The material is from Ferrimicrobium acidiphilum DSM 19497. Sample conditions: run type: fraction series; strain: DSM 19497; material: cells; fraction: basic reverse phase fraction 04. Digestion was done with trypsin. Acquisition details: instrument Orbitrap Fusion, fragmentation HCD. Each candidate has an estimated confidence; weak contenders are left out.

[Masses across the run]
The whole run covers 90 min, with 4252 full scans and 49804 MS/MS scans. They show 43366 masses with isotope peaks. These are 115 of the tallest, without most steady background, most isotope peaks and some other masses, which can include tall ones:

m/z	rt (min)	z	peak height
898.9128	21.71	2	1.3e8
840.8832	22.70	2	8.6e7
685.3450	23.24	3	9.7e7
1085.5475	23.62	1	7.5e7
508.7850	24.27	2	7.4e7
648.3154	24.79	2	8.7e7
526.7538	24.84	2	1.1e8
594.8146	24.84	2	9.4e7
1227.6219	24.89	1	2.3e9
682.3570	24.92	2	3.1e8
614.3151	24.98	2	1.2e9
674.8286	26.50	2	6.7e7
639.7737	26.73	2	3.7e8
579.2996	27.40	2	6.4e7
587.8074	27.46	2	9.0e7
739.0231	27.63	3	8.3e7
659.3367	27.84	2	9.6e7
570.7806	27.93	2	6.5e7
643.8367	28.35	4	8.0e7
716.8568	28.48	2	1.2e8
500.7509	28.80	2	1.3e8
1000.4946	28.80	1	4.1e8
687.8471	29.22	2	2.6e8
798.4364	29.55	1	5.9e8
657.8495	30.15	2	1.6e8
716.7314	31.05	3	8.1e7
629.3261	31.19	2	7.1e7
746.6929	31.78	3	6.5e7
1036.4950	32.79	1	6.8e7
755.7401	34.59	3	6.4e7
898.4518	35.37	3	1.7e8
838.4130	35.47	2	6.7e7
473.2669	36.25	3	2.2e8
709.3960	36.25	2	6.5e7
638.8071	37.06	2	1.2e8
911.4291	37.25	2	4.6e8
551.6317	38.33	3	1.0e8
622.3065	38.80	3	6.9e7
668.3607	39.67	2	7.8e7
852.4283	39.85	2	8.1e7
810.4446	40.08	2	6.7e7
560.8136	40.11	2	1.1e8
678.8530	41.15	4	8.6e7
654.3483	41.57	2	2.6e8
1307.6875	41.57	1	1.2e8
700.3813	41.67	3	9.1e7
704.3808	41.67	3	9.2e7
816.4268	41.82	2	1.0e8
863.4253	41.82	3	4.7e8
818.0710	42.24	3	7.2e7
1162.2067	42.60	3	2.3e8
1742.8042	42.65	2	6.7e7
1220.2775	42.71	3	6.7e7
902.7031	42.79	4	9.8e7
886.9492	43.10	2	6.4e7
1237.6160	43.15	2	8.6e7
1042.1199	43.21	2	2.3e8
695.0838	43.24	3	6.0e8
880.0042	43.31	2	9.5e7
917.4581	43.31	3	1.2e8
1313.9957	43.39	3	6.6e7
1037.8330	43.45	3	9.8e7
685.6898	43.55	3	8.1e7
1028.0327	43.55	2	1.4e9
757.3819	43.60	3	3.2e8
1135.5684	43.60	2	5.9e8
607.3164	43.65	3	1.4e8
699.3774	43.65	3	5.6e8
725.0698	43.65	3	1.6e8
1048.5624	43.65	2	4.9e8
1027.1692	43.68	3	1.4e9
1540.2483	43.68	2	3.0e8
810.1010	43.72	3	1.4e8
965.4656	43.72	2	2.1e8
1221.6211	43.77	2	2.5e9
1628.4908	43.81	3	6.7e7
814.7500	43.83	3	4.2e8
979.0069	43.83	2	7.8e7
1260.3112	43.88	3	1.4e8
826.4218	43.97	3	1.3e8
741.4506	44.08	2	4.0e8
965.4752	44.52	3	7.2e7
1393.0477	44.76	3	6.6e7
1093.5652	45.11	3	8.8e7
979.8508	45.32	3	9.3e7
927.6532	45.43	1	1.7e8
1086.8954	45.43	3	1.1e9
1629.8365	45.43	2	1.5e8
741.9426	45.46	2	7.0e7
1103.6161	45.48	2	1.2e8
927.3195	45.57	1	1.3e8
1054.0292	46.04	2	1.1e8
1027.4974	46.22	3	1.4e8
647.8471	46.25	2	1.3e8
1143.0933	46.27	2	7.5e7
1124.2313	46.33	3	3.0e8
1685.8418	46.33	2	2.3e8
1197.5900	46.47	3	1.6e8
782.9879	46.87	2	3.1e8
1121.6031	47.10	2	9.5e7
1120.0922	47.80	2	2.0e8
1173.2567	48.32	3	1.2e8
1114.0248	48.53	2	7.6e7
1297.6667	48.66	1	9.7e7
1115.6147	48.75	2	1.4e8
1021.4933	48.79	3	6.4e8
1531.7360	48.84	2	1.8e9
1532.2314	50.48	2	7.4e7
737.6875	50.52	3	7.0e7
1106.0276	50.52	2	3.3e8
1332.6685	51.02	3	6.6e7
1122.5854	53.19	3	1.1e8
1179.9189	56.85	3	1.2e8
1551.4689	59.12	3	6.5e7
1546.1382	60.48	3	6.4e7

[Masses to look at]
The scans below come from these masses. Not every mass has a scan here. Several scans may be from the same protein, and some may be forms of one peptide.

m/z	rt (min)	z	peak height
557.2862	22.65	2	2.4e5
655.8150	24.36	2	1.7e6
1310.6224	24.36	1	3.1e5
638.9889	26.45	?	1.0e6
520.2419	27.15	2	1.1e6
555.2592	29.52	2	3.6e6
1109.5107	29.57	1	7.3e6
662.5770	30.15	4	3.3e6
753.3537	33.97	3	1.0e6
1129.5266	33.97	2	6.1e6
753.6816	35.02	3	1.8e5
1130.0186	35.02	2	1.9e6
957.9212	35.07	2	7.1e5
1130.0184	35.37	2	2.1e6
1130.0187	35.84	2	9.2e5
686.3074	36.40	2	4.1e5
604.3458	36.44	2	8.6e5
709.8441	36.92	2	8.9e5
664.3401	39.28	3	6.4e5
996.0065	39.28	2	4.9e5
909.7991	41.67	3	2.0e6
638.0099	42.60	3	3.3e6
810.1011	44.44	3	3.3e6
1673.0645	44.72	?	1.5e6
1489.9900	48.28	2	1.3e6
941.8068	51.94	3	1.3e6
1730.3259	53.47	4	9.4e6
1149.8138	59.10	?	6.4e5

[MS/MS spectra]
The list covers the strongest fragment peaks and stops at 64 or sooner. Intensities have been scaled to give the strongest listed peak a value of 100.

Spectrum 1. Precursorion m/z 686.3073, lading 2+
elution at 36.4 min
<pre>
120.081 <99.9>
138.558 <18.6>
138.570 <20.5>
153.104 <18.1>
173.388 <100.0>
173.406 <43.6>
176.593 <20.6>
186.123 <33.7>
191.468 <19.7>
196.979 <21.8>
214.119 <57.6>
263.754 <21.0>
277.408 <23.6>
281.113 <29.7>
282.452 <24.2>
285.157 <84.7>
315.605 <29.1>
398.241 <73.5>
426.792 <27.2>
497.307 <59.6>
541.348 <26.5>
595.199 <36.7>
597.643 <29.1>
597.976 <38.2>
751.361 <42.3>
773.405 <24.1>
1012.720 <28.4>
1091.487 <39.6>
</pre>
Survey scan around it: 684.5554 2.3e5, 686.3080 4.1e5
Best candidate: NVAIVYDSNDFD
Match probability: 0.90
Peak labels:
120.081 → imm. F
186.123 → a2
214.119 → b2
281.113 → y2
285.157 → b3
398.241 → b4
497.307 → b5

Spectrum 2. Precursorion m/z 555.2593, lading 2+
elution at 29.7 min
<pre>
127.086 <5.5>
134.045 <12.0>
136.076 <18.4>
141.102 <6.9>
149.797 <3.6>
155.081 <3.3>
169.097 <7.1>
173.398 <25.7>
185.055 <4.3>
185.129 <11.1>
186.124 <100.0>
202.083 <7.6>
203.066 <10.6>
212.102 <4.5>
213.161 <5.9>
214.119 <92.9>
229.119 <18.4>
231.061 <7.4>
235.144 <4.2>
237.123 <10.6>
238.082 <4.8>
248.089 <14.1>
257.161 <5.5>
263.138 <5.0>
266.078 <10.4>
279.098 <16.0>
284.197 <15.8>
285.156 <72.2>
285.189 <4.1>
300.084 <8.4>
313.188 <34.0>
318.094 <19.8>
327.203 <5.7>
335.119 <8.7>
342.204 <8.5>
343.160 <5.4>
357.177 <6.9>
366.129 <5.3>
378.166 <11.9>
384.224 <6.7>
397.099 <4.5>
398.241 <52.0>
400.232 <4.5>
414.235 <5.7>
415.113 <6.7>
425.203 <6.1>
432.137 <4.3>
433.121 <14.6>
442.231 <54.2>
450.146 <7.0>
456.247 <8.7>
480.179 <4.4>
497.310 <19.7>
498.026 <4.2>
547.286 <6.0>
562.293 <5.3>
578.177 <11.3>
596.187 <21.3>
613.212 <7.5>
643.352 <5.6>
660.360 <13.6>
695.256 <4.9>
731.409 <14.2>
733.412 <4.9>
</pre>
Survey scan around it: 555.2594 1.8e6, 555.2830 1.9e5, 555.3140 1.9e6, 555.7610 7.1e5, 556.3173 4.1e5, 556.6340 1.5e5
Against scan 1, this peptide measures about 262.10 Da lighter. Shared peaks include scan 1's b2, b3, b4 and b5.
Best candidate: NVAIVYDSND
Match probability: 0.99
Peak labels:
134.045 → y1
136.076 → imm. Y
185.055 → DS-H2O internal
185.129 → AI internal
186.124 → a2
202.083 → SN internal
203.066 → DS internal
213.161 → IV internal
214.119 → b2
231.061 → y2-NH3
235.144 → VY-CO internal
248.089 → y2
257.161 → a3
263.138 → VY internal
279.098 → YD internal
284.197 → VAI internal
285.156 → b3
318.094 → y3-NH3
335.119 → y3
366.129 → YDS internal
378.166 → VYD internal
398.241 → b4
432.137 → y4-H2O
433.121 → y4-NH3
450.146 → y4
497.310 → b5
596.187 → y5-NH3
613.212 → y5
643.352 → b6-NH3
695.256 → y6-NH3

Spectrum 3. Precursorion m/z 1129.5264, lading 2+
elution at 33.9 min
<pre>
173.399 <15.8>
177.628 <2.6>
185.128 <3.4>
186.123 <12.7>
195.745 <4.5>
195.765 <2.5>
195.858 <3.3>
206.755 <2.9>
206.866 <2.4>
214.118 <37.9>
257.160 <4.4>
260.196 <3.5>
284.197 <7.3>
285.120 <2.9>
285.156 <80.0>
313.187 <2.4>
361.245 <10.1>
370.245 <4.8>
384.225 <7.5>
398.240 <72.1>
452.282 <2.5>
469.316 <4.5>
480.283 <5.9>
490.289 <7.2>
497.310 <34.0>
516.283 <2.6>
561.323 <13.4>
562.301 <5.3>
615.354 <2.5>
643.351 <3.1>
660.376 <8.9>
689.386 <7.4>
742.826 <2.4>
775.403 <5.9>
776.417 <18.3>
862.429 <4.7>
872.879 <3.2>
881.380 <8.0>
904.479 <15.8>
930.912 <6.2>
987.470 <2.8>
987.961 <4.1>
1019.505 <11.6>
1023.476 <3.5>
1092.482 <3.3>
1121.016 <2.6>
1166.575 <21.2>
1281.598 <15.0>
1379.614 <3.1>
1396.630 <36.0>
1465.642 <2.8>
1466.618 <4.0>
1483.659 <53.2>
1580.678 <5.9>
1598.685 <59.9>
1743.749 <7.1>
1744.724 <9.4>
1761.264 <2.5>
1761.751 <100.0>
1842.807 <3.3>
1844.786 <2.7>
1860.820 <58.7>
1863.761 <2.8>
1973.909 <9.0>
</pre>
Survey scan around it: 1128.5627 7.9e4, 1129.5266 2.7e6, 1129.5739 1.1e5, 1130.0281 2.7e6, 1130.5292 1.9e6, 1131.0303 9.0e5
Compared with scan 1, this peptide measures about 886.44 Da heavier. Shared peaks include that scan's b2, b3, b4 and b5.
Best candidate: NVAIVYDSN[Deamidated]DFDQSQAETLK
Match probability: 0.99
Peak labels:
185.128 → AI internal
186.123 → a2
214.118 → b2
257.160 → a3
260.196 → y2
284.197 → VAI internal
285.156 → b3
361.245 → y3
370.245 → a4
398.240 → b4
469.316 → a5
480.283 → b5-NH3
490.289 → y4
497.310 → b5
561.323 → y5
643.351 → b6-NH3
660.376 → b6
689.386 → y6
775.403 → b7
776.417 → y7
862.429 → b8
881.380 → y15^2+
904.479 → y8
930.912 → y16^2+
1019.505 → y9
1092.482 → b10
1121.016 → precursor-NH3^2+
1166.575 → y10
1281.598 → y11
1379.614 → y12-NH3
1396.630 → y12
1465.642 → y13-H2O
1466.618 → y13-NH3
1483.659 → y13
1580.678 → y14-H2O
1598.685 → y14
1743.749 → y15-H2O
1744.724 → y15-NH3
1761.751 → y15
1842.807 → y16-H2O
1860.820 → y16
1973.909 → y17

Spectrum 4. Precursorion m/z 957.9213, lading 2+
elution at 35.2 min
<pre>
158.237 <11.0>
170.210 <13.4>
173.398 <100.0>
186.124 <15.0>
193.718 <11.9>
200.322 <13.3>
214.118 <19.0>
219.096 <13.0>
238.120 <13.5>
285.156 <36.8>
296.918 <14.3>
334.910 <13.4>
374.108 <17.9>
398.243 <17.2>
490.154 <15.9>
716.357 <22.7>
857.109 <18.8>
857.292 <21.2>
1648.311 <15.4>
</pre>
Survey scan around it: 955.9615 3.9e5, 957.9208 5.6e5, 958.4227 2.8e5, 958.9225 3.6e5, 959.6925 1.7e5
Against scan 1, this peptide measures about 543.23 Da heavier. Shared peaks include scan 1's b2, b3 and b4.
Best candidate: NVAIVYDSNDFDQSQAE
Match probability: 0.90
Peak labels:
186.124 → a2
214.118 → b2
219.096 → y2
285.156 → b3
398.243 → b4

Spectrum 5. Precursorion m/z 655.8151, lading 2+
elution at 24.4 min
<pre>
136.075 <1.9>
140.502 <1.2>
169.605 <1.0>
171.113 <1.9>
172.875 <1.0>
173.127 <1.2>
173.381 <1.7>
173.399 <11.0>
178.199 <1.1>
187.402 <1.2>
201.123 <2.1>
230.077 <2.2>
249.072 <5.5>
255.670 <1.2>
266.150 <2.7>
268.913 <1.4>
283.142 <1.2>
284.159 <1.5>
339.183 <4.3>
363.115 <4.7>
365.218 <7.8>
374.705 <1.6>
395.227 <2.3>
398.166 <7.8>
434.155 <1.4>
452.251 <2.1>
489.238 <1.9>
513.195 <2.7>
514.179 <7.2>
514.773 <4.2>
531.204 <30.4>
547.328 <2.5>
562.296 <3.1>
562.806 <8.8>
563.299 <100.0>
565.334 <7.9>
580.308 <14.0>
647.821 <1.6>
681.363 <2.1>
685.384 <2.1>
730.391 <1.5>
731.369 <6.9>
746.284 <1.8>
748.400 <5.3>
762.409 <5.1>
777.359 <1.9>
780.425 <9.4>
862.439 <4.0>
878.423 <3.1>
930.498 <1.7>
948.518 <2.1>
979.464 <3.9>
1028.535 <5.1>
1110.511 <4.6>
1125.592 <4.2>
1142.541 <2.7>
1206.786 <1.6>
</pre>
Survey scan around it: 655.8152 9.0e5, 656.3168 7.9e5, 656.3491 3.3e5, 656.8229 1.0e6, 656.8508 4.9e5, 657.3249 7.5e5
Best candidate: VTPPAVSQPANDD
Match probability: 0.99
Peak labels:
173.127 → a2
201.123 → b2
249.072 → y2
266.150 → PPA internal
283.142 → PAN internal
363.115 → y3
365.218 → PPAV internal
395.227 → b4
398.166 → PAND internal
434.155 → y4
452.251 → PPAVS internal
513.195 → y5-H2O
514.179 → y5-NH3
531.204 → y5
547.328 → b6-H2O
565.334 → b6
580.308 → PPAVSQ internal
762.409 → b8-H2O
780.425 → b8
930.498 → b10-H2O
948.518 → b10
1110.511 → y11

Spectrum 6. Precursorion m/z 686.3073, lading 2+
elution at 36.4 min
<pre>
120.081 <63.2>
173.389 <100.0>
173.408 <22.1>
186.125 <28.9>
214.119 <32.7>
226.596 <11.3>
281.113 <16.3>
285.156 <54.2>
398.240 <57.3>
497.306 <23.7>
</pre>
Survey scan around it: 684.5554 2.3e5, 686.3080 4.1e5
The same precursor as scan 1 and at about the same time. Shared peaks include scan 1's b2, b3, b4, b5 and y2.
Best candidate: NVAIVYDSNDFD
Match probability: 0.90
Peak labels:
120.081 → imm. F
186.125 → a2
214.119 → b2
281.113 → y2
285.156 → b3
398.240 → b4
497.306 → b5

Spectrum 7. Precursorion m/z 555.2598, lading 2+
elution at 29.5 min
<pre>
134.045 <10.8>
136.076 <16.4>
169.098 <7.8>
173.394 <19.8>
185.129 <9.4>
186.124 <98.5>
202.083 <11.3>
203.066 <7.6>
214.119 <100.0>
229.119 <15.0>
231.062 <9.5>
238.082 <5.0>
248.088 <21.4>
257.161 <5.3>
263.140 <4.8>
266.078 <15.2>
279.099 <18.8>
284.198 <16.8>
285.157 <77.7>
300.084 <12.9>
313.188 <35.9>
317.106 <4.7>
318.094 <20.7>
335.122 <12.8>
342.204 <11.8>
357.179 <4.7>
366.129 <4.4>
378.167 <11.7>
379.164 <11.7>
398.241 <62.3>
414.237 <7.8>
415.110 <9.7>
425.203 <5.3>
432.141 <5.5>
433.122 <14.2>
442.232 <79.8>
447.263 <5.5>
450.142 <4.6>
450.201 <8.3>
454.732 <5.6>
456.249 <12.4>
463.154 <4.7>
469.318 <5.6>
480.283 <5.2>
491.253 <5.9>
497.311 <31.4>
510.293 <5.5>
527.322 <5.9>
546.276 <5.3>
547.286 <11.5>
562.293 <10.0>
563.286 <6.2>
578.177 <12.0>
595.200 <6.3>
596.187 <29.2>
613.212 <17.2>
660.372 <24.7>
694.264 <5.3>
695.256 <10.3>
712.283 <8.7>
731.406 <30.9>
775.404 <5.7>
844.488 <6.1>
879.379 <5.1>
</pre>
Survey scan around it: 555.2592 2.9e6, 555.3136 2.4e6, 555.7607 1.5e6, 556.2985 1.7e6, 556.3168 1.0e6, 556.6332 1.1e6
The same precursor as scan 2 and at about the same time. The peaks in common include scan 2's b3, b4, b5, y1, y2, y3, y4 and y5.
Best candidate: NVAIVYDSND
Match probability: 0.99
Peak labels:
134.045 → y1
136.076 → imm. Y
185.129 → AI internal
186.124 → a2
202.083 → SN internal
203.066 → DS internal
214.119 → b2
231.062 → y2-NH3
248.088 → y2
257.161 → a3
263.140 → VY internal
279.099 → YD internal
284.198 → VAI internal
285.157 → b3
317.106 → y3-H2O
318.094 → y3-NH3
335.122 → y3
366.129 → YDS internal
378.167 → VYD internal
398.241 → b4
432.141 → y4-H2O
433.122 → y4-NH3
447.263 → AIVY internal
450.142 → y4
469.318 → a5
480.283 → b5-NH3
491.253 → IVYD internal
497.311 → b5
595.200 → y5-H2O
596.187 → y5-NH3
613.212 → y5
660.372 → b6
694.264 → y6-H2O
695.256 → y6-NH3
712.283 → y6
775.404 → b7
879.379 → y8-NH3

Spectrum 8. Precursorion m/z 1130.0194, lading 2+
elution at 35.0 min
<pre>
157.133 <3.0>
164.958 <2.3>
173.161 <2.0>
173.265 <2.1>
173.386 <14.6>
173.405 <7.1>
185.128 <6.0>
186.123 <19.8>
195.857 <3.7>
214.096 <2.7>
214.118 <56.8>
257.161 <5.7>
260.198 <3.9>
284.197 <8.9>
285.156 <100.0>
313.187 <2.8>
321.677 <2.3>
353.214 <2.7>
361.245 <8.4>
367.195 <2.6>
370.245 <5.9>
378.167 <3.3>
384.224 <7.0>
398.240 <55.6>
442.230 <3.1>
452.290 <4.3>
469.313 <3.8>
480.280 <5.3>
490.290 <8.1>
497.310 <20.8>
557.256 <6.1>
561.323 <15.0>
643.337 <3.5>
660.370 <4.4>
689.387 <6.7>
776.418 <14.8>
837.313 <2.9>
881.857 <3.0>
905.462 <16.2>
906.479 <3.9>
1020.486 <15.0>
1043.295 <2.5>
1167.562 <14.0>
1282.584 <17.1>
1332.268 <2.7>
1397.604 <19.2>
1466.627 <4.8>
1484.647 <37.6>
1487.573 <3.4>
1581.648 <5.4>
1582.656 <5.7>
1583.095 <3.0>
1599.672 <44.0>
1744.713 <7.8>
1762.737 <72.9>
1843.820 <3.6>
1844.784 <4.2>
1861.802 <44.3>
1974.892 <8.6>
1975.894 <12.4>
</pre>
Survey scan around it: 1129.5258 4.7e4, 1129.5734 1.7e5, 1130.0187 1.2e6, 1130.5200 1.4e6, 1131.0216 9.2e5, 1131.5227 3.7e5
Relative to scan 3, the neutral mass is about 0.99 Da heavier. Shared peaks include that scan's b5, b6, y2, y3, y4, y5, y6 and y7. Moved by the same mass: that scan's y8 to 905.462, y9 to 1020.486, y10 to 1167.562, y11 to 1282.584, y12 to 1397.604.
Best candidate: NVAIVYDSN[Deamidated]DFDQ[Deamidated]SQAETLK
Match probability: 0.99
Peak labels:
157.133 → AI-CO internal
185.128 → AI internal
186.123 → a2
214.118 → b2
257.161 → a3
260.198 → y2
284.197 → VAI internal
285.156 → b3
361.245 → y3
370.245 → a4
378.167 → VYD internal
398.240 → b4
469.313 → a5
480.280 → b5-NH3
490.290 → y4
497.310 → b5
561.323 → y5
660.370 → b6
689.387 → y6
776.418 → y7
905.462 → y8
1020.486 → y9
1167.562 → y10
1282.584 → y11
1397.604 → y12
1466.627 → y13-H2O
1484.647 → y13
1581.648 → y14-H2O
1582.656 → y14-NH3
1599.672 → y14
1744.713 → y15-H2O
1762.737 → y15
1844.784 → y16-NH3
1861.802 → y16
1974.892 → y17
1975.894 → y17 13C

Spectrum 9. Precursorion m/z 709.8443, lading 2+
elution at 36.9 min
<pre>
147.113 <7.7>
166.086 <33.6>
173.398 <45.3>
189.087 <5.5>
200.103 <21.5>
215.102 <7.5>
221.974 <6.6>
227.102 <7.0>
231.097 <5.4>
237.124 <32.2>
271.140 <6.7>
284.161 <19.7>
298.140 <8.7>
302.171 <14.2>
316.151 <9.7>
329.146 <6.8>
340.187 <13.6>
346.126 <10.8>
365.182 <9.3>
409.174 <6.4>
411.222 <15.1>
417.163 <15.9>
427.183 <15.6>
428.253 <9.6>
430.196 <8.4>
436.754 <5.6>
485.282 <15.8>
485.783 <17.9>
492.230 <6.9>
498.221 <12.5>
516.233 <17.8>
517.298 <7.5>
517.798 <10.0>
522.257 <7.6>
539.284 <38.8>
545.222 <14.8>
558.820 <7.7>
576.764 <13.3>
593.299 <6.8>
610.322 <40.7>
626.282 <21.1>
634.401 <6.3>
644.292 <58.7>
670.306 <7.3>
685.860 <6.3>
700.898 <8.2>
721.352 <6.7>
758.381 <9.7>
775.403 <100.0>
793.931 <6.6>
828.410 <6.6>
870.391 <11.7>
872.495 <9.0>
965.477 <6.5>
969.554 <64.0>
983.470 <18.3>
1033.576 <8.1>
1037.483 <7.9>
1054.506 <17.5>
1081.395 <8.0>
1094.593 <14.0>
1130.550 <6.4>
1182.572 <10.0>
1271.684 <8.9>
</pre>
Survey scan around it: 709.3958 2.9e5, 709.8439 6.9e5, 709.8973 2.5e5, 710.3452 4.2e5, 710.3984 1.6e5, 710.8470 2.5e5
Best candidate: VDTEAQPELAQAF
Match probability: 0.99
Peak labels:
166.086 → y1
200.103 → AQ internal
215.102 → b2
227.102 → PE internal
231.097 → TE internal
237.124 → y2
271.140 → AQA internal
298.140 → b3-H2O
316.151 → b3
329.146 → EAQ internal
340.187 → PEL internal
346.126 → DTE internal
365.182 → y3
411.222 → PELA internal
417.163 → DTEA internal
427.183 → b4-H2O
430.196 → TEAQ internal
498.221 → b5-H2O
516.233 → b5
539.284 → PELAQ internal
610.322 → PELAQA internal
626.282 → b6-H2O
644.292 → b6
758.381 → y7-NH3
775.403 → y7
870.391 → b8
983.470 → b9
1037.483 → b10-NH3
1054.506 → b10
1182.572 → b11

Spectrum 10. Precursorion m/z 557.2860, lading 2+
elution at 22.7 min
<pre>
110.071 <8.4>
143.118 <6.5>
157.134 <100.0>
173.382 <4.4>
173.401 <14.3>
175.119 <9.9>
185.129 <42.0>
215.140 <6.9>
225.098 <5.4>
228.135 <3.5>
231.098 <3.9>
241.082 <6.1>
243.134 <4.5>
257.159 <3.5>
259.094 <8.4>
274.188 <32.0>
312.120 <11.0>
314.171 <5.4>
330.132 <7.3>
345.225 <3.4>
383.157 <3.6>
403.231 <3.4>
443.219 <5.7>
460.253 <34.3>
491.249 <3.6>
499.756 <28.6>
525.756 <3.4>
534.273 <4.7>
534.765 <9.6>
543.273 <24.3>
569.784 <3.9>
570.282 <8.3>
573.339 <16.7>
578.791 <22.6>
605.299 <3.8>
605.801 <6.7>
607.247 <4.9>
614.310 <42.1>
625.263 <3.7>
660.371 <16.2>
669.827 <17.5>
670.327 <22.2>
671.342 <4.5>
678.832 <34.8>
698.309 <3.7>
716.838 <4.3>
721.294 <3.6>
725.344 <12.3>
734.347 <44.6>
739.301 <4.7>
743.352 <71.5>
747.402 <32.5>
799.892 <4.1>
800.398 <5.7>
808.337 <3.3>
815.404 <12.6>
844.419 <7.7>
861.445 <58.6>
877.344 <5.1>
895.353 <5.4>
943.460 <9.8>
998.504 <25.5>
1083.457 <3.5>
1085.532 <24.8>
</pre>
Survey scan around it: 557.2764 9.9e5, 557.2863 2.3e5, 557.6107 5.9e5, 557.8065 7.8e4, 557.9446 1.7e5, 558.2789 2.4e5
Best candidate: GLGAGSNPDIGR
Match probability: 0.90
Peak labels:
143.118 → a2
175.119 → y1
228.135 → b3
345.225 → y3
460.253 → y4
671.342 → y6
815.404 → y8
943.460 → y10
Probable second peptide in the scan: ALEEAASHNSSIGEVR [z=3] - b2 185.129, y2 274.188, b3 314.171, y3 403.231, y5 573.339, y6 660.371, y7 747.402, y8 861.445, y9 998.504, y10 1085.532

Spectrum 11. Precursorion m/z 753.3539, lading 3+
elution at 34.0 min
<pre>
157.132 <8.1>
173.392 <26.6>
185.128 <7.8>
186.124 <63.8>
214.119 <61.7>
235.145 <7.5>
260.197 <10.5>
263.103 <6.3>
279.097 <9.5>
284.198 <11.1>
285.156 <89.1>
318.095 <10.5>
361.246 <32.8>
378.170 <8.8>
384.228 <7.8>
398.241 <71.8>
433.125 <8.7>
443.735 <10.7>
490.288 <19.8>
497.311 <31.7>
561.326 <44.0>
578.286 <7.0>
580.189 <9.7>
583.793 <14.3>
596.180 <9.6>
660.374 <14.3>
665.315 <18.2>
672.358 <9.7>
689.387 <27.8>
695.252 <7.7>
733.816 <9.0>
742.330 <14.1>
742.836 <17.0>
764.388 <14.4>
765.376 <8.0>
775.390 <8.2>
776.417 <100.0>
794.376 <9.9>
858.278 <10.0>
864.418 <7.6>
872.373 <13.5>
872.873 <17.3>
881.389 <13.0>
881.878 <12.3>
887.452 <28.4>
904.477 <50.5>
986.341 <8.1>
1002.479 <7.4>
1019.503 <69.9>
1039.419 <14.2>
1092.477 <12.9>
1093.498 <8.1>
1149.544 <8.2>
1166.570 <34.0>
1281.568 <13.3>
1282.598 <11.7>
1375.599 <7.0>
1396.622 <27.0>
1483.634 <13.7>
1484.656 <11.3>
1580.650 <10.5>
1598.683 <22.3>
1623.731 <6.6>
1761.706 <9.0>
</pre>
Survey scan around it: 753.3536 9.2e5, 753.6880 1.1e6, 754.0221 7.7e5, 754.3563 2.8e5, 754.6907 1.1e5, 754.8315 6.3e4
Same neutral mass as scan 3, in a different charge state and at about the same time. Recurring here: scan 3's y5, y6, y7, y8, y9, y10, y12 and y14.
Best candidate: NVAIVYDSN[Deamidated]DFDQSQAETLK
Match probability: 0.90
Peak labels:
157.132 → AI-CO internal
185.128 → AI internal
186.124 → a2
214.119 → b2
260.197 → y2
263.103 → DF internal
279.097 → YD internal
284.198 → VAI internal
285.156 → b3
318.095 → DSN[Deamidated] internal
361.246 → y3
378.170 → VYD internal
398.241 → b4
433.125 → DSN[Deamidated]D internal
443.735 → y8-H2O^2+
490.288 → y4
497.311 → b5
561.326 → y5
583.793 → y10^2+
660.374 → b6
672.358 → y6-NH3
689.387 → y6
733.816 → y13-NH3^2+
742.330 → y13^2+
742.836 → y13^2+ 13C
776.417 → y7
872.373 → y15-H2O^2+
872.873 → y15-NH3^2+
887.452 → y8-NH3
904.477 → y8
1002.479 → y9-NH3
1019.503 → y9
1092.477 → b10
1149.544 → y10-NH3
1166.570 → y10
1396.622 → y12
1598.683 → y14

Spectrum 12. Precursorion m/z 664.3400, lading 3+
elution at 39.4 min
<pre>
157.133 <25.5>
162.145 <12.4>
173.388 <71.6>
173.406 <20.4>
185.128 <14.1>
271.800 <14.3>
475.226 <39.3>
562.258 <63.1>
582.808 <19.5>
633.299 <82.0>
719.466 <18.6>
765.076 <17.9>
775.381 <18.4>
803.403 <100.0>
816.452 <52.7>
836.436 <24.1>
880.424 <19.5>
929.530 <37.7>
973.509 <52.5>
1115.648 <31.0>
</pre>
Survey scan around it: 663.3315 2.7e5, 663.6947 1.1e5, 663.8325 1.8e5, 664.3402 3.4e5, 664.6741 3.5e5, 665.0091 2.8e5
Best candidate: AIMASAGTAIMGIGIASGENR
Match probability: 0.90
Peak labels:
157.133 → a2
185.128 → b2
475.226 → y4
562.258 → y5
633.299 → y6
803.403 → y8
973.509 → y10

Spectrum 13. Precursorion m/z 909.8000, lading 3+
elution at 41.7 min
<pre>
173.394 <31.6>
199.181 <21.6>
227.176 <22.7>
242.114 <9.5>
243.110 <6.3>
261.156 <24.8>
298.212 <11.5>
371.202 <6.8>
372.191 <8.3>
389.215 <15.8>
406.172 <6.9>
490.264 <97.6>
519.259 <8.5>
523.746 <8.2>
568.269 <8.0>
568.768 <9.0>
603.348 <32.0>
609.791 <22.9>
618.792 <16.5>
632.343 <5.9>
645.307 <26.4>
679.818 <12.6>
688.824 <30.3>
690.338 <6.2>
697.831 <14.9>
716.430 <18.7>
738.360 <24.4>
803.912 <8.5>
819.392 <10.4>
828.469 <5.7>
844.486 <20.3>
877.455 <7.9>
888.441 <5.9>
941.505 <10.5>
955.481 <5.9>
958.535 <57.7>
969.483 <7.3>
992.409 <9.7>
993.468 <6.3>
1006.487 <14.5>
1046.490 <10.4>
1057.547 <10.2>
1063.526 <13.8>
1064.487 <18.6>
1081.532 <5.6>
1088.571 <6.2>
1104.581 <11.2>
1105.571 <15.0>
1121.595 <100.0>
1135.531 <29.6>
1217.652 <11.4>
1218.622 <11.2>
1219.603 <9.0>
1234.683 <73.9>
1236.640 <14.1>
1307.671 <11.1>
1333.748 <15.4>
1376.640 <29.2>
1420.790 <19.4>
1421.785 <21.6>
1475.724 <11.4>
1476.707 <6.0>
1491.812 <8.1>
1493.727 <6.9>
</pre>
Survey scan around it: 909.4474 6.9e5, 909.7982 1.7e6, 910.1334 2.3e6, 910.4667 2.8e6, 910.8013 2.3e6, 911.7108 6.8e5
Best candidate: LIAYNDQ[Deamidated]SSAATASVLYNQLITQNK
Match probability: 0.80
Runners-up: LIAYN[Deamidated]DQSSAATASVLYNQLITQNK (0.15)
Peak labels under the best match:
199.181 → a2
227.176 → b2
243.110 → NQ internal
261.156 → y2
298.212 → b3
371.202 → y3-H2O
372.191 → y3-NH3
389.215 → y3
406.172 → YNQ internal
490.264 → y4
519.259 → LYNQ internal
603.348 → y5
690.338 → b6
716.430 → y6
819.392 → b7
844.486 → y7
941.505 → y8-NH3
958.535 → y8
993.468 → b9
1046.490 → b10-H2O
1064.487 → b10
1104.581 → y9-NH3
1121.595 → y9
1135.531 → b11
1217.652 → y10-NH3
1234.683 → y10
1307.671 → y24^2+
1333.748 → y11
1376.640 → b14-H2O
1420.790 → y12
1421.785 → y12 13C
1475.724 → b15-H2O
1476.707 → b15-NH3
1491.812 → y13
1493.727 → b15

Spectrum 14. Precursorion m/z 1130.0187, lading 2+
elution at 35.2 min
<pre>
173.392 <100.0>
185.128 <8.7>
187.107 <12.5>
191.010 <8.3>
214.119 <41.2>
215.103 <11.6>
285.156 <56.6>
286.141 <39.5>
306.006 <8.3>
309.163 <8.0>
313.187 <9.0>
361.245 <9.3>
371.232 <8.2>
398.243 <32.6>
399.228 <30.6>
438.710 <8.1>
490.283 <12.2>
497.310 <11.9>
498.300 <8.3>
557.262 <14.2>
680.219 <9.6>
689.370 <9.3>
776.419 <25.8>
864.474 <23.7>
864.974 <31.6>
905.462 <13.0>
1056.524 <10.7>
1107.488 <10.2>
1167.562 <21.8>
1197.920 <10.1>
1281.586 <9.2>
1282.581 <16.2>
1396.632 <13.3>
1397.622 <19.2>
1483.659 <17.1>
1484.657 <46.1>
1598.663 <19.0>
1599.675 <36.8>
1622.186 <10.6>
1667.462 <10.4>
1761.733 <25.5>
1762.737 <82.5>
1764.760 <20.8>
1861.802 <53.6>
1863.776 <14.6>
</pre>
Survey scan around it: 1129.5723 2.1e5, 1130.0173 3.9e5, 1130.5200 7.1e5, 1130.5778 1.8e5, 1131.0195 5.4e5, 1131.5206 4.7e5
Same precursor as scan 8 and at about the same time. The peaks in common include that scan's y8, y10, y11, y12, y13, y14, y15 and y16.
Best candidate: NVAIVYDSN[Deamidated]DFDQ[Deamidated]SQAETLK
Match probability: 0.90
Peak labels:
185.128 → AI internal
214.119 → b2
285.156 → b3
361.245 → y3
398.243 → b4
490.283 → y4
497.310 → b5
776.419 → y7
905.462 → y8
1167.562 → y10
1282.581 → y11
1397.622 → y12
1484.657 → y13
1599.675 → y14
1762.737 → y15
1861.802 → y16

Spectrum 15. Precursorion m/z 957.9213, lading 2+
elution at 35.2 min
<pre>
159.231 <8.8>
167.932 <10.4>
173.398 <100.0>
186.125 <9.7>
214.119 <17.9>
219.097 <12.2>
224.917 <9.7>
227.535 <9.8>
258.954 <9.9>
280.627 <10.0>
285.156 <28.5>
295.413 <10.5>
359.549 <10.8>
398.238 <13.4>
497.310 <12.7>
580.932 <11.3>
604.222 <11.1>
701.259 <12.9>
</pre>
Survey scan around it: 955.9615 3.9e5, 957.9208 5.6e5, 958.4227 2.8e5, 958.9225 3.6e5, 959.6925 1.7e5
The same precursor as scan 4 and at about the same time. Recurring here: that scan's b2, b3, b4 and y2.
Best candidate: NVAIVYDSNDFDQSQAE
Match probability: 0.90
Peak labels:
186.125 → a2
214.119 → b2
219.097 → y2
285.156 → b3
398.238 → b4
497.310 → b5

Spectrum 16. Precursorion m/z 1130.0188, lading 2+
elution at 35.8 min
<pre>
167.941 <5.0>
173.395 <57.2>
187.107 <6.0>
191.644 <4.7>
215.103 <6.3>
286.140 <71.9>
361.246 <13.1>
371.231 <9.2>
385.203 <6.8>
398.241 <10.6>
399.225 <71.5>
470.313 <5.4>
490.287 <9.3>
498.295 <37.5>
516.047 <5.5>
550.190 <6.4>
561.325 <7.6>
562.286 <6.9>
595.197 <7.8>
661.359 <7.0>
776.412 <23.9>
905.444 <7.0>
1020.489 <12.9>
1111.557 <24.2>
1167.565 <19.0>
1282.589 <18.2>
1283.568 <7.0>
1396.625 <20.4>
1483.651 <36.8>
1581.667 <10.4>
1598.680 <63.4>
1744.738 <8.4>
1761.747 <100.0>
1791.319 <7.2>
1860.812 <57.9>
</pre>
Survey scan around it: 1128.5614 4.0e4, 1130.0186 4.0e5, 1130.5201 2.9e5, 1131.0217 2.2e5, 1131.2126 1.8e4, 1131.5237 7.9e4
The same precursor as scan 14. A modification may sit on another residue here, which would move the fragments between the two sites. The peaks in common include that scan's y3, y4, y7, y10 and y11.
Best candidate: N[Deamidated]VAIVYDSNDFDQ[Deamidated]SQAETLK
Match probability: 0.95
Peak labels:
187.107 → a2
215.103 → b2
286.140 → b3
361.246 → y3
371.231 → a4
399.225 → b4
490.287 → y4
498.295 → b5
561.325 → y5
661.359 → b6
776.412 → y7
1020.489 → y9
1167.565 → y10
1282.589 → y11
1396.625 → y12
1581.667 → y14-NH3
1598.680 → y14
1744.738 → y15-NH3
1761.747 → y15
1860.812 → y16

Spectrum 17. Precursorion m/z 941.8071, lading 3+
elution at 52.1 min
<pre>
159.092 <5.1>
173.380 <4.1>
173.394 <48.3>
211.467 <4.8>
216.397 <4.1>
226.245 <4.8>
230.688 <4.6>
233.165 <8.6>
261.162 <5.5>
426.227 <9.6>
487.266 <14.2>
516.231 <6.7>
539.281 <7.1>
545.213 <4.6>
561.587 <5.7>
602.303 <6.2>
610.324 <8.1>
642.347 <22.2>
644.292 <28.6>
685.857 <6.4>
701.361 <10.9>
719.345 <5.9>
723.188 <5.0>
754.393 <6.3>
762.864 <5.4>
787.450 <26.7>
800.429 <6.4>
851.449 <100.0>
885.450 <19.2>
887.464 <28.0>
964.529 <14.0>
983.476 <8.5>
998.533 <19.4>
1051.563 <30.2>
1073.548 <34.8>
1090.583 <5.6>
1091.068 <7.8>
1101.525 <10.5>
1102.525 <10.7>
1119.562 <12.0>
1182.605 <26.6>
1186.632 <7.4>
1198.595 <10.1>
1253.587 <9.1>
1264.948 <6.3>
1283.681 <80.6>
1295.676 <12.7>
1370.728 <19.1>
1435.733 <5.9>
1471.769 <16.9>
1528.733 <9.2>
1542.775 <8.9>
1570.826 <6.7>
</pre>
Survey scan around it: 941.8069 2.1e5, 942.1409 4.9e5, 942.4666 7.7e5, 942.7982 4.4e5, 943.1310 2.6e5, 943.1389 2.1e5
Best candidate: VDTEAQPELAQAFQIMSIPTLM[Oxidation]AFR
Match probability: 0.40
Runners-up: FLNAQAGDLSTYATSPIWSVVDGPWK (0.20)
Peak labels under the best match:
426.227 → y7^2+
516.231 → b5
539.281 → PELAQ internal
610.324 → PELAQA internal
644.292 → b6
754.393 → y6
787.450 → y7-CH4SO
851.449 → y7
885.450 → y15^2+
964.529 → y8
983.476 → b9
1051.563 → y9
1090.583 → y19^2+
1182.605 → y10
1253.587 → b12
1295.676 → y11
1528.733 → b14
1570.826 → y13

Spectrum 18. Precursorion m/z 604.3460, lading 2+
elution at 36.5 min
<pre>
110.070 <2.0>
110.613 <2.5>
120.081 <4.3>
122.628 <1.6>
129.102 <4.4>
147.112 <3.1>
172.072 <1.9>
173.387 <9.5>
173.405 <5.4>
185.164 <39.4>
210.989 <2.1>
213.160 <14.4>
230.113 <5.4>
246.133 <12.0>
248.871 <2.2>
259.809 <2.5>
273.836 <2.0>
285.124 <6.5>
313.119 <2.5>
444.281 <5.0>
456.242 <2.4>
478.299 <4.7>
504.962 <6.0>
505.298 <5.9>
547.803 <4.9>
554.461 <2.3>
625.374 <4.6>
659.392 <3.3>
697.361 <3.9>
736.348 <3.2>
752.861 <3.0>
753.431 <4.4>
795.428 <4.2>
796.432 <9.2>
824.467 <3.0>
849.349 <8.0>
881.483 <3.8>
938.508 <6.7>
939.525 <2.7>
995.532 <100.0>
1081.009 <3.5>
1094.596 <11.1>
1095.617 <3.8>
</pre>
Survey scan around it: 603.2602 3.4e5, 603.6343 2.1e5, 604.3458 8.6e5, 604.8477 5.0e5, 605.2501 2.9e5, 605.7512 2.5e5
Best candidate: IVGGGAQFFALK
Match probability: 0.99
Peak labels:
120.081 → imm. F
129.102 → y1-H2O
147.112 → y1
172.072 → GGG internal
185.164 → a2
213.160 → b2
478.299 → y4
547.803 → y11^2+
625.374 → y5
753.431 → y6
824.467 → y7
881.483 → y8
938.508 → y9
995.532 → y10
1094.596 → y11

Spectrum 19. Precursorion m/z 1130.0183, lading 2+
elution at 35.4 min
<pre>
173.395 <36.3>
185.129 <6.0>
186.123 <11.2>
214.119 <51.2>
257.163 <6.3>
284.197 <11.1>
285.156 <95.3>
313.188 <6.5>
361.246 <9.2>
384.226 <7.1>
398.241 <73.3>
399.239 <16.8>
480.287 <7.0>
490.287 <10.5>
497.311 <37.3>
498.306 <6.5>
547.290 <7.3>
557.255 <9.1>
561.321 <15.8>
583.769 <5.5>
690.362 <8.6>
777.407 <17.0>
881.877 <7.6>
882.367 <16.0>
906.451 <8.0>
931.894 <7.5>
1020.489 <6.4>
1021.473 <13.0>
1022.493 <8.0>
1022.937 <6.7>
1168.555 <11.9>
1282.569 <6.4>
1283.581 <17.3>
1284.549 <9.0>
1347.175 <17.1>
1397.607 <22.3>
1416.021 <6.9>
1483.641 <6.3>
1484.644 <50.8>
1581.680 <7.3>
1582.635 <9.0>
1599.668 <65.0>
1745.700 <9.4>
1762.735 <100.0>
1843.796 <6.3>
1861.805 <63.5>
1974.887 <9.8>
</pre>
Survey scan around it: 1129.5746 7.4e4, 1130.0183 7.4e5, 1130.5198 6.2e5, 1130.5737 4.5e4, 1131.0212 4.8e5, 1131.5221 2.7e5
The same precursor as scan 14 and at about the same time. A modification may sit on another residue here, which would move the fragments between the two sites. Recurring here: scan 14's b5, y3, y4, y12, y13, y14, y15 and y16.
Best candidate: NVAIVYDSNDFDQ[Deamidated]SQ[Deamidated]AETLK
Match probability: 0.98
Peak labels:
185.129 → AI internal
186.123 → a2
214.119 → b2
257.163 → a3
284.197 → VAI internal
285.156 → b3
361.246 → y3
398.241 → b4
480.287 → b5-NH3
490.287 → y4
497.311 → b5
561.321 → y5
690.362 → y6
777.407 → y7
881.877 → y15^2+
906.451 → y8
1021.473 → y9
1168.555 → y10
1283.581 → y11
1397.607 → y12
1484.644 → y13
1581.680 → y14-H2O
1582.635 → y14-NH3
1599.668 → y14
1745.700 → y15-NH3
1762.735 → y15
1843.796 → y16-H2O
1861.805 → y16
1974.887 → y17

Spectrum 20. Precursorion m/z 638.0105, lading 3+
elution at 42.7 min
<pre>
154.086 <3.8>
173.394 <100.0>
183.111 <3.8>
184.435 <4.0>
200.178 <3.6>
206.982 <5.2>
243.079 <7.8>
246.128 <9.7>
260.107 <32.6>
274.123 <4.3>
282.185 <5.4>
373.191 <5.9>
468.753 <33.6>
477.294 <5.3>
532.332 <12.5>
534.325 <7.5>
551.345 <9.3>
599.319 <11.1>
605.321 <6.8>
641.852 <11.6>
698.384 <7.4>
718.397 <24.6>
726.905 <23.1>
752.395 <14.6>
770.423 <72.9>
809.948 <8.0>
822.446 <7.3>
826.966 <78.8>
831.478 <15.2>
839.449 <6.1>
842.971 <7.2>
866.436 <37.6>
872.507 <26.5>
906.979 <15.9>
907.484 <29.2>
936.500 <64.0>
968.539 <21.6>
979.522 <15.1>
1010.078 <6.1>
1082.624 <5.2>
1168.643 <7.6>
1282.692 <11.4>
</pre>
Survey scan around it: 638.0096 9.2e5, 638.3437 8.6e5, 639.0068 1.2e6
Best candidate: VC[Carbamidomethyl]LSGLNSLHLADLMIR
Match probability: 0.99
Peak labels:
246.128 → C[Carbamidomethyl]L-CO internal
260.107 → b2
274.123 → C[Carbamidomethyl]L internal
373.191 → b3
532.332 → y4
641.852 → y11^2+
718.397 → y6
726.905 → y13^2+
770.423 → y14^2+
826.966 → y15^2+
831.478 → y7
906.979 → y16^2+
907.484 → y16^2+ 13C
968.539 → y8
1168.643 → y10
1282.692 → y11

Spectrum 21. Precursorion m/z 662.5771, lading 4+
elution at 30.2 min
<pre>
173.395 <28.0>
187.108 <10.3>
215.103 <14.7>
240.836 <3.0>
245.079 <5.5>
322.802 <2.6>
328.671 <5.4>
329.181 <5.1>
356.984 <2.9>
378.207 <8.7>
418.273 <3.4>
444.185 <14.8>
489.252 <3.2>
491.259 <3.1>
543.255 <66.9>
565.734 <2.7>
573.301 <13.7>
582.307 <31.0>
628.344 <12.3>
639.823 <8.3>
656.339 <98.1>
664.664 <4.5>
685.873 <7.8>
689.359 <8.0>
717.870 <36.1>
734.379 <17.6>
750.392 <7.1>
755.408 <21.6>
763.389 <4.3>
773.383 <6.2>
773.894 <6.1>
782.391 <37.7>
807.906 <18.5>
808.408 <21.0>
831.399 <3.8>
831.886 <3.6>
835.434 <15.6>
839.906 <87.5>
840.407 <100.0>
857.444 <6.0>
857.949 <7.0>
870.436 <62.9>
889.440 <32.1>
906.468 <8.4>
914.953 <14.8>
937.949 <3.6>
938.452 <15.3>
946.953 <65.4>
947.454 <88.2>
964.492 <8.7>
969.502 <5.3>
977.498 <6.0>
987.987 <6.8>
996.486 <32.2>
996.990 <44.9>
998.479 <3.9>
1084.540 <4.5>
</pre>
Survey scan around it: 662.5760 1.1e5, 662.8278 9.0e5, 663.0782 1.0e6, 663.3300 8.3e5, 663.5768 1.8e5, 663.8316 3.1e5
Best candidate: RGDDVIVDVDEGVRPETTM[Oxidation]ESLAK
Match probability: 0.99
Peak labels:
187.108 → DV-CO internal
215.103 → DV internal
245.079 → DE internal
328.671 → b6^2+
378.207 → b7^2+
418.273 → y4
444.185 → b4
543.255 → b5
628.344 → a6
639.823 → y11^2+
656.339 → b6
664.664 → y18^3+
685.873 → y13-CH4SO^2+
689.359 → y12^2+
717.870 → y13^2+
750.392 → y14-CH4SO^2+
755.408 → b7
763.389 → b14^2+
773.383 → y14-H2O^2+
782.391 → y14^2+
807.906 → y15-CH4SO^2+
808.408 → y15-CH4SO^2+ 13C
831.399 → y15-NH3^2+
839.906 → y15^2+
840.407 → y15^2+ 13C
857.444 → y16-CH4SO^2+
857.949 → y16-CH4SO^2+ 13C
870.436 → b8
889.440 → y16^2+
914.953 → y17-CH4SO^2+
937.949 → y17-H2O^2+
946.953 → y17^2+
947.454 → y17^2+ 13C
964.492 → y18-CH4SO^2+
969.502 → b9
996.486 → y18^2+
996.990 → y18^2+ 13C
1084.540 → b10

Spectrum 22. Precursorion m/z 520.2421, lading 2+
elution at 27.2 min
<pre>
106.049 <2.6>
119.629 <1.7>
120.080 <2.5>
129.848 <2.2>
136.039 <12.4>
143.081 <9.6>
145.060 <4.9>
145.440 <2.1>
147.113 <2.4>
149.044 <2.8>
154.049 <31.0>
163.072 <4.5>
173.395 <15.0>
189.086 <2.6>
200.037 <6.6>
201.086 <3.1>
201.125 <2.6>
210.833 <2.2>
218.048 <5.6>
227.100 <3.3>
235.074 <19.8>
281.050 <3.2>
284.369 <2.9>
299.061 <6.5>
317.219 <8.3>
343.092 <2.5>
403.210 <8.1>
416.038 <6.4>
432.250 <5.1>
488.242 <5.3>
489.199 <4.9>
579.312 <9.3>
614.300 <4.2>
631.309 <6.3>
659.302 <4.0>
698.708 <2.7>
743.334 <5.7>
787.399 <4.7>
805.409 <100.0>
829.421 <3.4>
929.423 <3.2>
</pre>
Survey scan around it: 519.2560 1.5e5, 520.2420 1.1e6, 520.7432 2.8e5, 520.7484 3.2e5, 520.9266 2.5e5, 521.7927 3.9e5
Best candidate: SM[Oxidation]PEFDGLK
Match probability: 0.99
Peak labels:
120.080 → imm. F
147.113 → y1
227.100 → PE internal
235.074 → b2
317.219 → y3
403.210 → y7^2+
432.250 → y4
488.242 → precursor-CH4SO^2+
489.199 → PEFD internal
579.312 → y5
659.302 → PEFDGL internal
787.399 → y7-H2O
805.409 → y7

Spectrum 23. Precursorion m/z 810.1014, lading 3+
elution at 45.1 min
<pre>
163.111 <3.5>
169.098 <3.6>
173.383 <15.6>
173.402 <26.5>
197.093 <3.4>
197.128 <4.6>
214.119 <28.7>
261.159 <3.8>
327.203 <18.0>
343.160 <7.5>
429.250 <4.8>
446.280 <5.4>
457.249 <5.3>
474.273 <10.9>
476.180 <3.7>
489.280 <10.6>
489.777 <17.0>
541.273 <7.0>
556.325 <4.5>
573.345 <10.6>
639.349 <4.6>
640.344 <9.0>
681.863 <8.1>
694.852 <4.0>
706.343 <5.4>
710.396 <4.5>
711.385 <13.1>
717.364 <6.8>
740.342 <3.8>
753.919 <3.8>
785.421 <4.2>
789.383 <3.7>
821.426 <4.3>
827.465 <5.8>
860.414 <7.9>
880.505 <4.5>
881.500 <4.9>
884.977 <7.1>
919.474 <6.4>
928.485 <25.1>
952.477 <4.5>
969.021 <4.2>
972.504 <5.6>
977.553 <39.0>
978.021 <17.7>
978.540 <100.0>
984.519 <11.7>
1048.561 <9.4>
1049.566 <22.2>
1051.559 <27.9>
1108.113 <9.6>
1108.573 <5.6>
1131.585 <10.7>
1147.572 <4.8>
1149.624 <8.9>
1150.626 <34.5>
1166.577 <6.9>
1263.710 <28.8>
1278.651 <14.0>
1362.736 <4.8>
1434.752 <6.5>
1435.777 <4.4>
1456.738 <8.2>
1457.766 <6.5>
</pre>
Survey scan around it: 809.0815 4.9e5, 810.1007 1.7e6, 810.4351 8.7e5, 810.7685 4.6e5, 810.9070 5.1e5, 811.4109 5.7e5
Best candidate: VNIFVSDFGSVLTAPAVAVGQ[Deamidated]AHK
Match probability: 0.95
Peak labels:
169.098 → AP internal
197.093 → b2-NH3
214.119 → b2
261.159 → IF internal
327.203 → b3
446.280 → a4
457.249 → b4-NH3
474.273 → b4
489.777 → y10^2+
541.273 → y5
573.345 → b5
640.344 → y6
711.385 → y7
753.919 → y16^2+
827.465 → y17^2+
881.500 → y9
884.977 → y18^2+
919.474 → y19-H2O^2+
928.485 → y19^2+
969.021 → y20-H2O^2+
978.021 → y20^2+
978.540 → y10
1049.566 → y11
1051.559 → y21^2+
1108.113 → y22^2+
1147.572 → b11-H2O
1150.626 → y12
1263.710 → y13

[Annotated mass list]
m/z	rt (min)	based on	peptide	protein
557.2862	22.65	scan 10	GLGAGSNPDIGR	ftsZ
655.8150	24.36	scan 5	VTPPAVSQPANDD	ftsZ
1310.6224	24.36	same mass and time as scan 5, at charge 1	VTPPAVSQPANDD	ftsZ
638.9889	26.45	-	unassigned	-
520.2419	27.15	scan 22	SM[Oxidation]PEFDGLK	livK
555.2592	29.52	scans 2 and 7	NVAIVYDSND	livK
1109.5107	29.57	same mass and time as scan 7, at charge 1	NVAIVYDSND	livK
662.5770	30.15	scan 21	RGDDVIVDVDEGVRPETTM[Oxidation]ESLAK	Probable acetyl-CoA acetyltransferase (A0A0D8FTW0)
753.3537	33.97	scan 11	NVAIVYDSN[Deamidated]DFDQSQAETLK	livK
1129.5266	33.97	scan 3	NVAIVYDSN[Deamidated]DFDQSQAETLK	livK
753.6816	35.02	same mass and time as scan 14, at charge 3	NVAIVYDSN[Deamidated]DFDQ[Deamidated]SQAETLK	livK
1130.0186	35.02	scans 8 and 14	NVAIVYDSN[Deamidated]DFDQ[Deamidated]SQAETLK	livK
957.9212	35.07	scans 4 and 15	NVAIVYDSNDFDQSQAE	livK
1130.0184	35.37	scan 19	NVAIVYDSNDFDQ[Deamidated]SQ[Deamidated]AETLK	livK
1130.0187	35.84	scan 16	N[Deamidated]VAIVYDSNDFDQ[Deamidated]SQAETLK	livK
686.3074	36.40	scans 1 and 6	NVAIVYDSNDFD	livK
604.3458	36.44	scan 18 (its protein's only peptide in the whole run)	IVGGGAQFFALK	EamA-like transporter family protein (A0A0D8FUB8) (rests on one peptide)
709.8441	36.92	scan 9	VDTEAQPELAQAF	trxC
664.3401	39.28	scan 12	AIMASAGTAIMGIGIASGENR	ftsZ
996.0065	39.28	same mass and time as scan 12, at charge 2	AIMASAGTAIMGIGIASGENR	ftsZ
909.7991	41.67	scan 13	LIAYNDQ[Deamidated]SSAATASVLYNQLITQNK (site uncertain)	livK
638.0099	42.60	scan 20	VC[Carbamidomethyl]LSGLNSLHLADLMIR	Probable acetyl-CoA acetyltransferase (A0A0D8FTW0)
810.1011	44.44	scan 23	VNIFVSDFGSVLTAPAVAVGQ[Deamidated]AHK	livK
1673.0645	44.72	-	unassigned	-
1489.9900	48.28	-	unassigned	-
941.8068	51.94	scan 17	VDTEAQPELAQAFQIMSIPTLM[Oxidation]AFR (only a guess)	trxC, if the peptide is right
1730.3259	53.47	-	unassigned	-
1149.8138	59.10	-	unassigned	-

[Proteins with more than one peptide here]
- Scans 1, 2, 3, 4, 6, 7, 8, 11, 13, 14, 15, 16, 19, 22 and 23: 7 peptides of Leucine-specific-binding protein (livK, A0A0D8FQH3). These scans cover residues 59-67, 92-140 and 187-206 of its 421 residues.
- Scans 5, 10 and 12: 3 peptides of Cell division protein FtsZ (ftsZ, A0A0D8FTN2). These scans cover residues 65-76, 213-233 and 324-336 of its 370 residues.
- Scans 20 and 21: 2 peptides of Probable acetyl-CoA acetyltransferase (FEAC_16510, A0A0D8FTW0). These scans cover residues 87-103 and 208-231 of its 393 residues.